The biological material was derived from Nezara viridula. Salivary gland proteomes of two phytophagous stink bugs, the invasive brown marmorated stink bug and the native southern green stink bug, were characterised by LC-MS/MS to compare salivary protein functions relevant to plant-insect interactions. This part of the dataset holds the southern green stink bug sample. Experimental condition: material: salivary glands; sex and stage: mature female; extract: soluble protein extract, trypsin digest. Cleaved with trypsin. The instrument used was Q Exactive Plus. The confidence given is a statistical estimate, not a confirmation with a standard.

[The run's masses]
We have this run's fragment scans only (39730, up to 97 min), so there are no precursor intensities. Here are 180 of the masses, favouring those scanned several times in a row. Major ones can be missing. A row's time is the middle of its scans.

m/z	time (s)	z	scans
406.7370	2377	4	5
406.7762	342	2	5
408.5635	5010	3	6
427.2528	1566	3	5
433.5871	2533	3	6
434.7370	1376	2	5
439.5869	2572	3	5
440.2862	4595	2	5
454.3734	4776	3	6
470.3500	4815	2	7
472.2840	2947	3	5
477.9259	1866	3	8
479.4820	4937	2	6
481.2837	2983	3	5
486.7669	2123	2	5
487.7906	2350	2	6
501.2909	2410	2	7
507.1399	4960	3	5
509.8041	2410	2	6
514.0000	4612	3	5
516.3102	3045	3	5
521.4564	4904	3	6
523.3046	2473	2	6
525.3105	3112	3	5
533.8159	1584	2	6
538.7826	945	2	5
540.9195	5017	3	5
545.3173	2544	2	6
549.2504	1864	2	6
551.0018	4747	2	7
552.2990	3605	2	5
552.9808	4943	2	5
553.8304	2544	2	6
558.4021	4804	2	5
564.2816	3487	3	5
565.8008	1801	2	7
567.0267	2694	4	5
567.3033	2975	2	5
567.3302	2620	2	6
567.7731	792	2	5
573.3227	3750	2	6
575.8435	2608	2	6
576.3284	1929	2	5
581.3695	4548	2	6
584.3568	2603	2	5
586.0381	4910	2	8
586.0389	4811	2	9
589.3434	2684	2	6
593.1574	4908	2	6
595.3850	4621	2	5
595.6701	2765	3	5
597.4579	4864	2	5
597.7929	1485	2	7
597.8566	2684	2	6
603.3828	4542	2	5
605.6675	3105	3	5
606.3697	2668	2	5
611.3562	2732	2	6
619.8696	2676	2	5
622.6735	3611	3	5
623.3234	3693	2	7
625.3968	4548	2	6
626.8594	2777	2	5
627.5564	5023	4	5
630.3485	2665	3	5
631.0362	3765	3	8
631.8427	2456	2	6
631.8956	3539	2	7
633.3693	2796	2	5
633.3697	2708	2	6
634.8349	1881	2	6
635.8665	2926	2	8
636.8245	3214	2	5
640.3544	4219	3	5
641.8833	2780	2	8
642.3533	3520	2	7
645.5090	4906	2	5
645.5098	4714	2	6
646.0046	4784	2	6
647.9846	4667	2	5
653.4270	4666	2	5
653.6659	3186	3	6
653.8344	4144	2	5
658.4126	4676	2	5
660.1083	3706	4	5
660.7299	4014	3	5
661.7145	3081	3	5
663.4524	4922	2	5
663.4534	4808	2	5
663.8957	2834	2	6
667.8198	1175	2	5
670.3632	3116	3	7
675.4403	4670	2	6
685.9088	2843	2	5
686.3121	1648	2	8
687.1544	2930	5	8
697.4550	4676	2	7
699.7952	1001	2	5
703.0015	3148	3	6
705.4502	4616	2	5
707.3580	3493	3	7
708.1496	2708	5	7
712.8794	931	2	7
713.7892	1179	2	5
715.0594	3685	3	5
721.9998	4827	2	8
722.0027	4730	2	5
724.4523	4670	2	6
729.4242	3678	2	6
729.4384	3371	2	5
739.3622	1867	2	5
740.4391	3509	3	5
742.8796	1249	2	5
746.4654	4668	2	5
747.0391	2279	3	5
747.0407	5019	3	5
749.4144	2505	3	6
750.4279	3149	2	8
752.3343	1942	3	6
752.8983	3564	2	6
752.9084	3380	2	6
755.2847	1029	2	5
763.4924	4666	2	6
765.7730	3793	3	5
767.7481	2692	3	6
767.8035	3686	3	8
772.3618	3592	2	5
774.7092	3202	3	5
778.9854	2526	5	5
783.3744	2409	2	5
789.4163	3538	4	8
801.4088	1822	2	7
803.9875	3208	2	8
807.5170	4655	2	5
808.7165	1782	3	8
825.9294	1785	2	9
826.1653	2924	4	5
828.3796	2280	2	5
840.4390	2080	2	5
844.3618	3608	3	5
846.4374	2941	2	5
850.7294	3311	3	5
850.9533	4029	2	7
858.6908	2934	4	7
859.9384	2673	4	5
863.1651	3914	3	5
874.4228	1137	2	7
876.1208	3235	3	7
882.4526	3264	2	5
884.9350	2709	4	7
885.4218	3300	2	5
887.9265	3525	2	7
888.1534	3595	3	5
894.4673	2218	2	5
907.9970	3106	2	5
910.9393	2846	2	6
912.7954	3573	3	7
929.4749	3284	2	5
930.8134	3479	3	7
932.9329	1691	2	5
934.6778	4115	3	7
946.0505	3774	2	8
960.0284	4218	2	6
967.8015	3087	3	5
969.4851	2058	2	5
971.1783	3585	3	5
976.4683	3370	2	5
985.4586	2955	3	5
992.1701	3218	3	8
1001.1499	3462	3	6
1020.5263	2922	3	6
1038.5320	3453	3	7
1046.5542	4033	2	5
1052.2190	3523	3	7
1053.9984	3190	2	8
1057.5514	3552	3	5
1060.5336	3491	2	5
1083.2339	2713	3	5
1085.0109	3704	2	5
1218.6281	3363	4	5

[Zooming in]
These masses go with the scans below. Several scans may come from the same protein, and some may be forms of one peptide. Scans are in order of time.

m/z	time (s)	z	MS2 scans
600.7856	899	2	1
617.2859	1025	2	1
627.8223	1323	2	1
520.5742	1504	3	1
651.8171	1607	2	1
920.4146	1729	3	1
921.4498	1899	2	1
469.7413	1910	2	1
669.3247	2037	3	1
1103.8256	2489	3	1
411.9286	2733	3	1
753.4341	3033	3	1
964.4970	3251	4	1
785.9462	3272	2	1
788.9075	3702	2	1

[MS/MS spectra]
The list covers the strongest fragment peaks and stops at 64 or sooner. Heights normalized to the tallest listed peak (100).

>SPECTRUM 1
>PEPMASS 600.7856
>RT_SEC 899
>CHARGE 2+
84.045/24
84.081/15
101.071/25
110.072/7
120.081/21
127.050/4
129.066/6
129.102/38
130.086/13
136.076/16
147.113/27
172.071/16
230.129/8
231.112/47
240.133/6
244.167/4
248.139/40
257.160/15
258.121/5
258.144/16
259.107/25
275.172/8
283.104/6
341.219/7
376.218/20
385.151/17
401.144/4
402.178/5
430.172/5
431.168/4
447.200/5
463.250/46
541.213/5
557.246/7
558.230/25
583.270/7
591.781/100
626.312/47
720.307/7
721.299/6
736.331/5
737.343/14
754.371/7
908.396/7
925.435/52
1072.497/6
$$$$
Fragment matches: 147.113 = y1; 275.172 = y2; 376.218 = y3; 463.250 = y4; 626.312 = y5; 754.371 = y6; 925.435 = y8; 1072.497 = y9; 447.200 = b4; 129.102 = y1-H2O; 130.086 = y1-NH3; 257.160 = y2-H2O; 258.144 = y2-NH3; 737.343 = y6-NH3; 258.121 = b2-H2O; 259.107 = b2-NH3; 430.172 = b4-NH3; 557.246 = b5-H2O; 558.230 = b5-NH3; 720.307 = b6-H2O; 721.299 = b6-NH3; 908.396 = b8-H2O; 101.071 = a1; 248.139 = a2; 591.781 = p-H2O 2+; 172.071 = internal-GN; 84.045 = Imm-Q-NH3; 84.081 = Imm-K-NH3; 120.081 = Imm-F; 136.076 = Imm-Y
Suggested sequence: QFGNQYSTQK
Match confidence: 0.99
Could also be: none close
From: Uncharacterized protein (NEZAVI_LOCUS3229, A0A9P0GYF8)

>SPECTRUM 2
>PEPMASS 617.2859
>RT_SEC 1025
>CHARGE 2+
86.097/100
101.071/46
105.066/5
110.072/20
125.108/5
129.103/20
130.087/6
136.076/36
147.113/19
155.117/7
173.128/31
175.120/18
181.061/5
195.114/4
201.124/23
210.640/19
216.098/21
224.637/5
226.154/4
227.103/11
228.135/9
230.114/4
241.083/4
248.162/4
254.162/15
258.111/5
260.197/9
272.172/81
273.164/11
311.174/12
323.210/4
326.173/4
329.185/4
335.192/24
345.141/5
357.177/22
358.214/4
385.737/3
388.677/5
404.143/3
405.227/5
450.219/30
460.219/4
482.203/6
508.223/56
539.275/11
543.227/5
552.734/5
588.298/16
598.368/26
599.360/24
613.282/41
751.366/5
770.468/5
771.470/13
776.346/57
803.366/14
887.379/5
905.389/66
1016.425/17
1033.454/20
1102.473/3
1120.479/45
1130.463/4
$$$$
Fragment matches: 147.113 = y1; 248.162 = y2; 335.192 = y3; 450.219 = y4; 613.282 = y5; 776.346 = y6; 388.677 = y6 2+; 905.389 = y7; 1033.454 = y8; 1120.479 = y9; 201.124 = b2; 329.185 = b3; 129.103 = y1-H2O; 130.087 = y1-NH3; 887.379 = y7-H2O; 1016.425 = y8-NH3; 508.223 = y8-H2O 2+; 1102.473 = y9-H2O; 311.174 = b3-H2O; 173.128 = a2; 216.098 = internal-SQ; 230.114 = internal-QE-CO; 258.111 = internal-QE; 345.141 = internal-SQE; 86.097 = Imm-L/I; 101.071 = Imm-Q; 136.076 = Imm-Y
Suggested sequence: LSQEYYDSTK
Match confidence: 0.99
Could also be: none close
From: Uncharacterized protein (NEZAVI_LOCUS3229, A0A9P0GYF8)

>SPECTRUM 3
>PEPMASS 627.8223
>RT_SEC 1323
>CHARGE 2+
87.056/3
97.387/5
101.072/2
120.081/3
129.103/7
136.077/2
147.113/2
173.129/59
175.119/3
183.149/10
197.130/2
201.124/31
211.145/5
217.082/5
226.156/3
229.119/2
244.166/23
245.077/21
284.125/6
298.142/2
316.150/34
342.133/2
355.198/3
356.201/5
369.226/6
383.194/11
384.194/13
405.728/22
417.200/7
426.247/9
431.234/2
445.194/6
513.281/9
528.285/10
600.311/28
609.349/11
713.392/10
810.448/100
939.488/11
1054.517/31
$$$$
Fragment matches: 175.119 = y1; 369.226 = y3; 426.247 = y4; 513.281 = y5; 600.311 = y6; 713.392 = y7; 810.448 = y8; 405.728 = y8 2+; 939.488 = y9; 1054.517 = y10; 201.124 = b2; 316.150 = b3; 445.194 = b4; 298.142 = b3-H2O; 173.129 = a2; 417.200 = a4; 183.149 = internal-PI-CO; 211.145 = internal-PI; 217.082 = internal-DE-CO; 229.119 = internal-LD; 245.077 = internal-DE; 342.133 = internal-DEP
Suggested sequence: SLDEPISSGPPR
Match confidence: 0.99
Could also be: none close
From: Uncharacterized protein (NEZAVI_LOCUS3229, A0A9P0GYF8)

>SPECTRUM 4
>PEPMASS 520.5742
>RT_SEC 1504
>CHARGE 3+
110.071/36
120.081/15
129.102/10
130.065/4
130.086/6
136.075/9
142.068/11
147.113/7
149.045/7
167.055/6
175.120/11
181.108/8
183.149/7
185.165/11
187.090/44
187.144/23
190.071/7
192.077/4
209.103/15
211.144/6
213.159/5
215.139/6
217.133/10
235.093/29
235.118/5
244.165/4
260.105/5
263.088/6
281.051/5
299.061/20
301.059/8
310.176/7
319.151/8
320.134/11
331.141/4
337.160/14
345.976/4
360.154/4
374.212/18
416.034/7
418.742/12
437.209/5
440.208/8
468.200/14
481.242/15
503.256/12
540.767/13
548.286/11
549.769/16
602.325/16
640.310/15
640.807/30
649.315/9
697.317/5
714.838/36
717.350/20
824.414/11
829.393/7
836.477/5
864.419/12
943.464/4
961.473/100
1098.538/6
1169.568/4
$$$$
Fragment matches: 175.120 = y1; 374.212 = y3; 503.256 = y4; 602.325 = y5; 717.350 = y6; 864.419 = y7; 961.473 = y8; 481.242 = y8 2+; 1098.538 = y9; 549.769 = y9 2+; 1169.568 = y10; 649.315 = y11 2+; 714.838 = y12 2+; 263.088 = b2; 943.464 = y8-H2O; 540.767 = y9-H2O 2+; 640.310 = y11-H2O 2+; 640.807 = y11-NH3 2+; 235.093 = a2; 181.108 = internal-AH-CO; 209.103 = internal-AH; 235.118 = internal-HP; 260.105 = internal-MQ; 331.141 = internal-MQA; 337.160 = internal-QAH; 360.154 = internal-PFD; 468.200 = internal-MQAH; 110.071 = Imm-H; 120.081 = Imm-F
Suggested sequence: MMQAHPFDVEAQR
Match confidence: 0.99
Could also be: none close
From: Uncharacterized protein (NEZAVI_LOCUS5387, A0A9P0EH28)

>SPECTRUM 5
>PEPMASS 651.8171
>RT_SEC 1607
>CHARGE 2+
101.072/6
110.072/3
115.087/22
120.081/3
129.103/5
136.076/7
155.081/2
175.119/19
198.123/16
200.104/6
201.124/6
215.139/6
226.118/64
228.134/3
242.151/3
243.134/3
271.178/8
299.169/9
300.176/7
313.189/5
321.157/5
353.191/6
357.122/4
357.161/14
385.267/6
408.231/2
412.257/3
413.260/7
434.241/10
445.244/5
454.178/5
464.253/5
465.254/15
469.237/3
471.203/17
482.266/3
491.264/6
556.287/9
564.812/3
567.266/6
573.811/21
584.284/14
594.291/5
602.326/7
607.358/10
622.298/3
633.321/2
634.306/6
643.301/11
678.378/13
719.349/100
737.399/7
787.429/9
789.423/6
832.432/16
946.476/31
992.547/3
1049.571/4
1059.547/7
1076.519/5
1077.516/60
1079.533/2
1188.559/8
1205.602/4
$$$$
Fragment matches: 175.119 = y1; 622.298 = y5; 719.349 = y6; 832.432 = y7; 946.476 = y8; 1077.516 = y9; 226.118 = b2; 357.161 = b3; 471.203 = b4; 584.284 = b5; 1188.559 = y10-NH3; 594.291 = y10-H2O 2+; 454.178 = b4-NH3; 567.266 = b5-NH3; 198.123 = a2; 556.287 = a5; 643.301 = p-NH3 2+; 228.134 = internal-NL; 101.072 = Imm-Q
Suggested sequence: PQMNLPMTQSR
Match confidence: 0.99
Could also be: none close
From: Uncharacterized protein (NEZAVI_LOCUS3229, A0A9P0GYF8)

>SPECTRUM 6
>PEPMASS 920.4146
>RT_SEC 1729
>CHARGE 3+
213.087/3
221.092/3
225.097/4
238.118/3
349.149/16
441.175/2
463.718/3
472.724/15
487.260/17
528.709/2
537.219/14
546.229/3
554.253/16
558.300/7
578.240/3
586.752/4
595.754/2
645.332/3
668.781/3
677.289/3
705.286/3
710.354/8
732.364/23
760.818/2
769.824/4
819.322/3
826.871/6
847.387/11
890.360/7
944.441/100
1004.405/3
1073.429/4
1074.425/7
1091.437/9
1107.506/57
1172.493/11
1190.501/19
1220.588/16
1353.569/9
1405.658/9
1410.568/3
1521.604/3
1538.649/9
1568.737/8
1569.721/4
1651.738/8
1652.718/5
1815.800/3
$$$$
Fragment matches: 487.260 = y4; 558.300 = y5; 645.332 = y6; 732.364 = y7; 847.387 = y8; 944.441 = y9; 472.724 = y9 2+; 1107.506 = y10; 554.253 = y10 2+; 1220.588 = y11; 1405.658 = y13; 1568.737 = y14; 225.097 = b2; 441.175 = b4; 221.092 = b4 2+; 705.286 = b6; 819.322 = b7; 890.360 = b8; 1004.405 = b9; 1091.437 = b10; 546.229 = b10 2+; 1190.501 = b11; 595.754 = b11 2+; 1353.569 = b12; 677.289 = b12 2+; 1410.568 = b13; 1538.649 = b14; 769.824 = b14 2+; 1651.738 = b15; 463.718 = y9-H2O 2+; 1073.429 = b10-H2O; 1074.425 = b10-NH3; 537.219 = b10-H2O 2+; 1172.493 = b11-H2O; 586.752 = b11-H2O 2+; 668.781 = b12-NH3 2+; 1521.604 = b14-NH3; 760.818 = b14-H2O 2+; 213.087 = internal-PD; 349.149 = internal-YGQ
Suggested sequence: SHDTYTNANSVYGQIYPDSSAPTNR as its M+1 isotope
Match confidence: 0.99
Could also be: none close
From: Uncharacterized protein (NEZAVI_LOCUS3229, A0A9P0GYF8)

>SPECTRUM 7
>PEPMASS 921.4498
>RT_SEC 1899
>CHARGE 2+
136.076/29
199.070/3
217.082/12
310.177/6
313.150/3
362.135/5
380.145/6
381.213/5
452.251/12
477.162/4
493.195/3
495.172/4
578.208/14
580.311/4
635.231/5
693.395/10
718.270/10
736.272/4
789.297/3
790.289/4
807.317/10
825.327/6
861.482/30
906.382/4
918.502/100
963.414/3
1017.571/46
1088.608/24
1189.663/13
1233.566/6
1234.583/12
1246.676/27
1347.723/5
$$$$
Fragment matches: 310.177 = y2; 381.213 = y3; 452.251 = y4; 580.311 = y5; 693.395 = y6; 861.482 = y8; 918.502 = y9; 1017.571 = y10; 1088.608 = y11; 1189.663 = y12; 1246.676 = y13; 1347.723 = y14; 217.082 = b2; 380.145 = b3; 495.172 = b4; 825.327 = b8; 199.070 = b2-H2O; 362.135 = b3-H2O; 477.162 = b4-H2O; 578.208 = b5-H2O; 635.231 = b6-H2O; 736.272 = b7-H2O; 807.317 = b8-H2O; 906.382 = b9-H2O; 963.414 = b10-H2O; 136.076 = Imm-Y
Suggested sequence: ESYDTGTAVGPALQAAYK
Match confidence: 0.99
Could also be: none close
From: Uncharacterized protein (NEZAVI_LOCUS3229, A0A9P0GYF8)

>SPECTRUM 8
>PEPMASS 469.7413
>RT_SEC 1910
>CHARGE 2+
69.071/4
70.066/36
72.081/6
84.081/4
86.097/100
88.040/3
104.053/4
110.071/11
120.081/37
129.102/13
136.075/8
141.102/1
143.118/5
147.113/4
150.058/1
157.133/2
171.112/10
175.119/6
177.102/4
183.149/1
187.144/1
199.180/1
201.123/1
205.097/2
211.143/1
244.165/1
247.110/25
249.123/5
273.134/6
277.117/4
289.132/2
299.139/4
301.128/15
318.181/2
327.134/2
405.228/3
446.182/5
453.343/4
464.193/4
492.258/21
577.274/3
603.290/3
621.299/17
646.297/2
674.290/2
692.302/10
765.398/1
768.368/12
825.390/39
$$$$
Fragment matches: 175.119 = y1; 405.228 = y3; 492.258 = y4; 621.299 = y5; 768.368 = y6; 825.390 = y7; 171.112 = b2; 318.181 = b3; 289.132 = y2-NH3; 603.290 = y5-H2O; 143.118 = a2; 177.102 = internal-GF-CO; 205.097 = internal-GF; 249.123 = internal-FE-CO; 277.117 = internal-FE; 72.081 = Imm-V; 86.097 = Imm-L/I; 104.053 = Imm-M; 120.081 = Imm-F
Suggested sequence: IGFESVMR
Match confidence: 0.99
Could also be: none close
From: Uncharacterized protein (NEZAVI_LOCUS3229, A0A9P0GYF8)

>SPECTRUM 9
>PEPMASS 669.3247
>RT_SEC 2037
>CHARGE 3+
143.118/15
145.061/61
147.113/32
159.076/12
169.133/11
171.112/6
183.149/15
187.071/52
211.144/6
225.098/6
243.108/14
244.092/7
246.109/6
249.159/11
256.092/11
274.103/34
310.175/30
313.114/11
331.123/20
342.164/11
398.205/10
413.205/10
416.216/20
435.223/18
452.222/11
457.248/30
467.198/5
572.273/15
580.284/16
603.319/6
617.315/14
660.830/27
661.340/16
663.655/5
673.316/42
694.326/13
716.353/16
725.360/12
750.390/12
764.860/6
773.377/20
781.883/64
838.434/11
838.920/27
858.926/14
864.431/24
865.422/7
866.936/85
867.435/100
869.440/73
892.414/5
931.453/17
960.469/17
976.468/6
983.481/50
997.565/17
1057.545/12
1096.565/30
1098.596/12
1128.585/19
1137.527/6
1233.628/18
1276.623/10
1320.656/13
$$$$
Fragment matches: 147.113 = y1; 310.175 = y2; 457.248 = y3; 572.273 = y4; 673.316 = y5; 869.440 = y7; 435.223 = y7 2+; 983.481 = y8; 1096.565 = y9; 1233.628 = y10; 617.315 = y10 2+; 1320.656 = y11; 660.830 = y11 2+; 781.883 = y13 2+; 838.434 = y14 2+; 866.936 = y15 2+; 931.453 = y16 2+; 145.061 = b2; 274.103 = b3; 331.123 = b4; 1137.527 = b11; 716.353 = y12-NH3 2+; 773.377 = y13-NH3 2+; 256.092 = b3-H2O; 313.114 = b4-H2O; 246.109 = a3; 663.655 = p-NH3 3+; 143.118 = internal-GL-CO; 159.076 = internal-GE-CO; 171.112 = internal-GL; 187.071 = internal-GE; 225.098 = internal-SH; 243.108 = internal-NQ; 244.092 = internal-GEG; 413.205 = internal-PVTD; 452.222 = internal-SHLN; 467.198 = internal-NQSH; 867.435 = y15 2+ 13C
Suggested sequence: SGEGLNQSHLNPVTDFYK
Match confidence: 0.99
Could also be: none close
From: Uncharacterized protein (NEZAVI_LOCUS3229, A0A9P0GYF8)

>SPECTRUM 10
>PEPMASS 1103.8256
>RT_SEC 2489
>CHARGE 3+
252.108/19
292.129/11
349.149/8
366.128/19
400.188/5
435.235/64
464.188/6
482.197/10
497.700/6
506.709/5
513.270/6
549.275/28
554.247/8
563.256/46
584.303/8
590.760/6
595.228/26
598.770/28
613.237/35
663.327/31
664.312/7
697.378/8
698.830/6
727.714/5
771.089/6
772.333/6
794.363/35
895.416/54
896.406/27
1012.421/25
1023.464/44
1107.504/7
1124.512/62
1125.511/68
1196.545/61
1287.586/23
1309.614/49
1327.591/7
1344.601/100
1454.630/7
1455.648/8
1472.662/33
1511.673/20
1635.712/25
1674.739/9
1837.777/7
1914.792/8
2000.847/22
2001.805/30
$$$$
Fragment matches: 435.235 = y3; 549.275 = y4; 663.327 = y5; 794.363 = y6; 895.416 = y7; 1023.464 = y8; 1124.512 = y9; 1287.586 = y10; 1344.601 = y11; 1472.662 = y12; 1635.712 = y13; 2000.847 = y16; 252.108 = b2; 482.197 = b4; 613.237 = b5; 1012.421 = b9; 506.709 = b9 2+; 1125.511 = b10; 563.256 = b10 2+; 1196.545 = b11; 598.770 = b11 2+; 1309.614 = b12; 698.830 = b13 2+; 1511.673 = b14; 1674.739 = b15; 1837.777 = b16; 1327.591 = y11-NH3; 1454.630 = y12-H2O; 1455.648 = y12-NH3; 464.188 = b4-H2O; 595.228 = b5-H2O; 497.700 = b9-H2O 2+; 1107.504 = b10-H2O; 554.247 = b10-H2O 2+; 292.129 = internal-YQ; 349.149 = internal-YQG; 366.128 = internal-SDY; 513.270 = internal-PTSNL; 584.303 = internal-PTSNLA
Suggested sequence: NHETMPTSNLAISDYYQGYTQTMNNPYR
Match confidence: 0.99
Could also be: none close
From: Uncharacterized protein (NEZAVI_LOCUS3229, A0A9P0GYF8)

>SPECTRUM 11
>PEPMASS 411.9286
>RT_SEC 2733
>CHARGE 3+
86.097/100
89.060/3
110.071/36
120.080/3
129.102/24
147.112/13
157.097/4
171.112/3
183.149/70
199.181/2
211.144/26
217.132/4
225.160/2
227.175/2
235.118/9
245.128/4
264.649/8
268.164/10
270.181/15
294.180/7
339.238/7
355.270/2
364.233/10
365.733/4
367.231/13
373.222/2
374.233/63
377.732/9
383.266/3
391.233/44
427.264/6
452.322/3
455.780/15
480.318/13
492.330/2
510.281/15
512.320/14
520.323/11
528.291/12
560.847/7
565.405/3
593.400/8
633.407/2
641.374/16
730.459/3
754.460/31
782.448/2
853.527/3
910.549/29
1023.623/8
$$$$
Fragment matches: 147.112 = y1; 294.180 = y2; 391.233 = y3; 528.291 = y4; 264.649 = y4 2+; 641.374 = y5; 754.460 = y6; 377.732 = y6 2+; 853.527 = y7; 427.264 = y7 2+; 910.549 = y8; 455.780 = y8 2+; 1023.623 = y9; 512.320 = y9 2+; 560.847 = y10 2+; 374.233 = y10 3+; 211.144 = b2; 480.318 = b5; 593.400 = b6; 129.102 = y1-H2O; 373.222 = y3-H2O; 510.281 = y4-H2O; 183.149 = a2; 452.322 = a5; 565.405 = a6; 157.097 = internal-GV; 171.112 = internal-LG; 199.181 = internal-LI-CO; 217.132 = internal-PF-CO; 227.175 = internal-LI; 235.118 = internal-HP; 245.128 = internal-PF; 268.164 = internal-PLG; 270.181 = internal-LGV; 364.233 = internal-LIH; 367.231 = internal-PLGV; 383.266 = internal-LGVL; 86.097 = Imm-L/I; 110.071 = Imm-H; 120.080 = Imm-F
Suggested sequence: LPLGVLIHPFK
Match confidence: 0.99
Could also be: none close
From: Uncharacterized protein (NEZAVI_LOCUS3229, A0A9P0GYF8)

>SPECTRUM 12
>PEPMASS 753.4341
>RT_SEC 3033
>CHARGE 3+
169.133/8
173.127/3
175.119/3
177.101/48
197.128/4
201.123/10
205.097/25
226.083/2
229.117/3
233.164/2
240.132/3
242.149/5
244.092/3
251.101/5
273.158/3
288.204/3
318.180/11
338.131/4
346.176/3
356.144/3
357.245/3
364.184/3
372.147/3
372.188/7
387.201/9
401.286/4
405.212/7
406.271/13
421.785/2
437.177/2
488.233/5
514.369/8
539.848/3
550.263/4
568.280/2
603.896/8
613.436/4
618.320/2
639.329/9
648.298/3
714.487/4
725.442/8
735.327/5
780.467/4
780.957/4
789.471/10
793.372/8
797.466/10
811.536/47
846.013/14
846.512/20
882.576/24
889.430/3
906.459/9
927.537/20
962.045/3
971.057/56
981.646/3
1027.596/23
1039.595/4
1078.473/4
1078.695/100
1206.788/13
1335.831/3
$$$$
Fragment matches: 175.119 = y1; 288.204 = y2; 401.286 = y3; 514.369 = y4; 613.436 = y5; 714.487 = y6; 811.536 = y7; 406.271 = y7 2+; 882.576 = y8; 981.646 = y9; 1078.695 = y10; 539.848 = y10 2+; 1206.788 = y11; 603.896 = y11 2+; 1335.831 = y12; 725.442 = y13 2+; 789.471 = y14 2+; 846.013 = y15 2+; 927.537 = y16 2+; 971.057 = y17 2+; 1027.596 = y18 2+; 205.097 = b2; 318.180 = b3; 405.212 = b4; 568.280 = b5; 639.329 = b11 2+; 780.467 = y14-H2O 2+; 780.957 = y14-NH3 2+; 962.045 = y17-H2O 2+; 387.201 = b4-H2O; 550.263 = b5-H2O; 177.101 = a2; 169.133 = internal-PV-CO; 173.127 = internal-IS-CO; 197.128 = internal-PV; 201.123 = internal-IS; 226.083 = internal-NE-H2O; 242.149 = internal-LQ; 244.092 = internal-NE; 251.101 = internal-SY; 346.176 = internal-ISY-H2O; 364.184 = internal-ISY; 372.188 = internal-NEK; 846.512 = y15 2+ 13C
Suggested sequence: GFISYLQNEKPVAPTVLIIR
Match confidence: 0.99
Could also be: none close
From: Uncharacterized protein (NEZAVI_LOCUS3229, A0A9P0GYF8)

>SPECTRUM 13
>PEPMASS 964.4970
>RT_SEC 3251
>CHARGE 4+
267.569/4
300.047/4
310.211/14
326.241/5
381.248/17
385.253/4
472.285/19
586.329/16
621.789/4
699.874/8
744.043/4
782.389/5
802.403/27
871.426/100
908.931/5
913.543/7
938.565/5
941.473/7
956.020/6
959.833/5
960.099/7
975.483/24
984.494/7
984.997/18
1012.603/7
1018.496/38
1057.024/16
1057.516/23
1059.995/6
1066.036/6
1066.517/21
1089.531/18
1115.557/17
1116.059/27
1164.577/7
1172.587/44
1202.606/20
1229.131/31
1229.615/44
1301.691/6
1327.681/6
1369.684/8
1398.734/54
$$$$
Fragment matches: none
Suggested sequence: not identified

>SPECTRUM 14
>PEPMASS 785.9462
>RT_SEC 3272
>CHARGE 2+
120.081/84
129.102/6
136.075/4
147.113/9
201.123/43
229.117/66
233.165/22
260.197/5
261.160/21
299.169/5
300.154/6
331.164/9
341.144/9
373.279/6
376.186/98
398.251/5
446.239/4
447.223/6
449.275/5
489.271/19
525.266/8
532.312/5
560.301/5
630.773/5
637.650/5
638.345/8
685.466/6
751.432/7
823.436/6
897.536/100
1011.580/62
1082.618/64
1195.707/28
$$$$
Fragment matches: 147.113 = y1; 260.197 = y2; 373.279 = y3; 685.466 = y6; 897.536 = y8; 449.275 = y8 2+; 1011.580 = y9; 1082.618 = y10; 1195.707 = y11; 229.117 = b2; 376.186 = b3; 489.271 = b4; 560.301 = b5; 129.102 = y1-H2O; 201.123 = a2; 532.312 = a5; 233.165 = internal-LF-CO; 261.160 = internal-LF; 299.169 = internal-LAN; 341.144 = internal-PDQ; 446.239 = internal-FLAN; 525.266 = internal-PDQLA; 638.345 = internal-PDQLAL; 120.081 = Imm-F
Suggested sequence: DLFLANPDQLALLK
Match confidence: 0.99
Could also be: none close
From: Uncharacterized protein (NEZAVI_LOCUS5387, A0A9P0EH28)

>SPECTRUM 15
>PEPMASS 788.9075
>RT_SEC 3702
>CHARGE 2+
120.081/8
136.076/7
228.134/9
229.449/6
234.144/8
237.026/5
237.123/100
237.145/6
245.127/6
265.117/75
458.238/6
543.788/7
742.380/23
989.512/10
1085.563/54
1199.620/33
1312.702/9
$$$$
Fragment matches: 234.144 = y2; 742.380 = y6; 1085.563 = y9; 1199.620 = y10; 1312.702 = y11; 265.117 = b2; 237.123 = a2; 228.134 = internal-IN; 245.127 = internal-PF; 458.238 = internal-NPFV; 120.081 = Imm-F; 136.076 = Imm-Y
Suggested sequence: TYINPFVFFVDSK
Match confidence: 0.90
Could also be: none close
From: Uncharacterized protein (NEZAVI_LOCUS3229, A0A9P0GYF8)

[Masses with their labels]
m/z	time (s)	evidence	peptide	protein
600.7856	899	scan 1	QFGNQYSTQK	Uncharacterized protein (A0A9P0GYF8)
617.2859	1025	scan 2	LSQEYYDSTK	Uncharacterized protein (A0A9P0GYF8)
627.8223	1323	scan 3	SLDEPISSGPPR	Uncharacterized protein (A0A9P0GYF8)
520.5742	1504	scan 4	MMQAHPFDVEAQR	Uncharacterized protein (A0A9P0EH28)
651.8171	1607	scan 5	PQMNLPMTQSR	Uncharacterized protein (A0A9P0GYF8)
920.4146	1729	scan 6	SHDTYTNANSVYGQIYPDSSAPTNR as its M+1 isotope	Uncharacterized protein (A0A9P0GYF8)
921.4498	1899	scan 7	ESYDTGTAVGPALQAAYK	Uncharacterized protein (A0A9P0GYF8)
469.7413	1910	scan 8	IGFESVMR	Uncharacterized protein (A0A9P0GYF8)
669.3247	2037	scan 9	SGEGLNQSHLNPVTDFYK	Uncharacterized protein (A0A9P0GYF8)
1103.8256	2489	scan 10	NHETMPTSNLAISDYYQGYTQTMNNPYR	Uncharacterized protein (A0A9P0GYF8)
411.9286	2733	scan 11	LPLGVLIHPFK	Uncharacterized protein (A0A9P0GYF8)
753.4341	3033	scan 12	GFISYLQNEKPVAPTVLIIR	Uncharacterized protein (A0A9P0GYF8)
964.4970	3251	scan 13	unknown	-
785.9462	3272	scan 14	DLFLANPDQLALLK	Uncharacterized protein (A0A9P0EH28)
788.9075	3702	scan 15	TYINPFVFFVDSK	Uncharacterized protein (A0A9P0GYF8)

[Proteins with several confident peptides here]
- Scans 1, 2, 3, 5, 6, 7, 8, 9, 10, 11, 12 and 15: 12 peptides of Uncharacterized protein (NEZAVI_LOCUS3229, A0A9P0GYF8). These scans cover residues 64-88, 149-158, 175-202, 279-301, 448-457, 482-492, 513-525, 685-702, 736-753, 821-828 and 1115-1134 of its 1170 residues.
- Scans 4 and 14: 2 peptides of Uncharacterized protein (NEZAVI_LOCUS5387, A0A9P0EH28). These scans cover residues 119-132 and 171-183 of its 419 residues.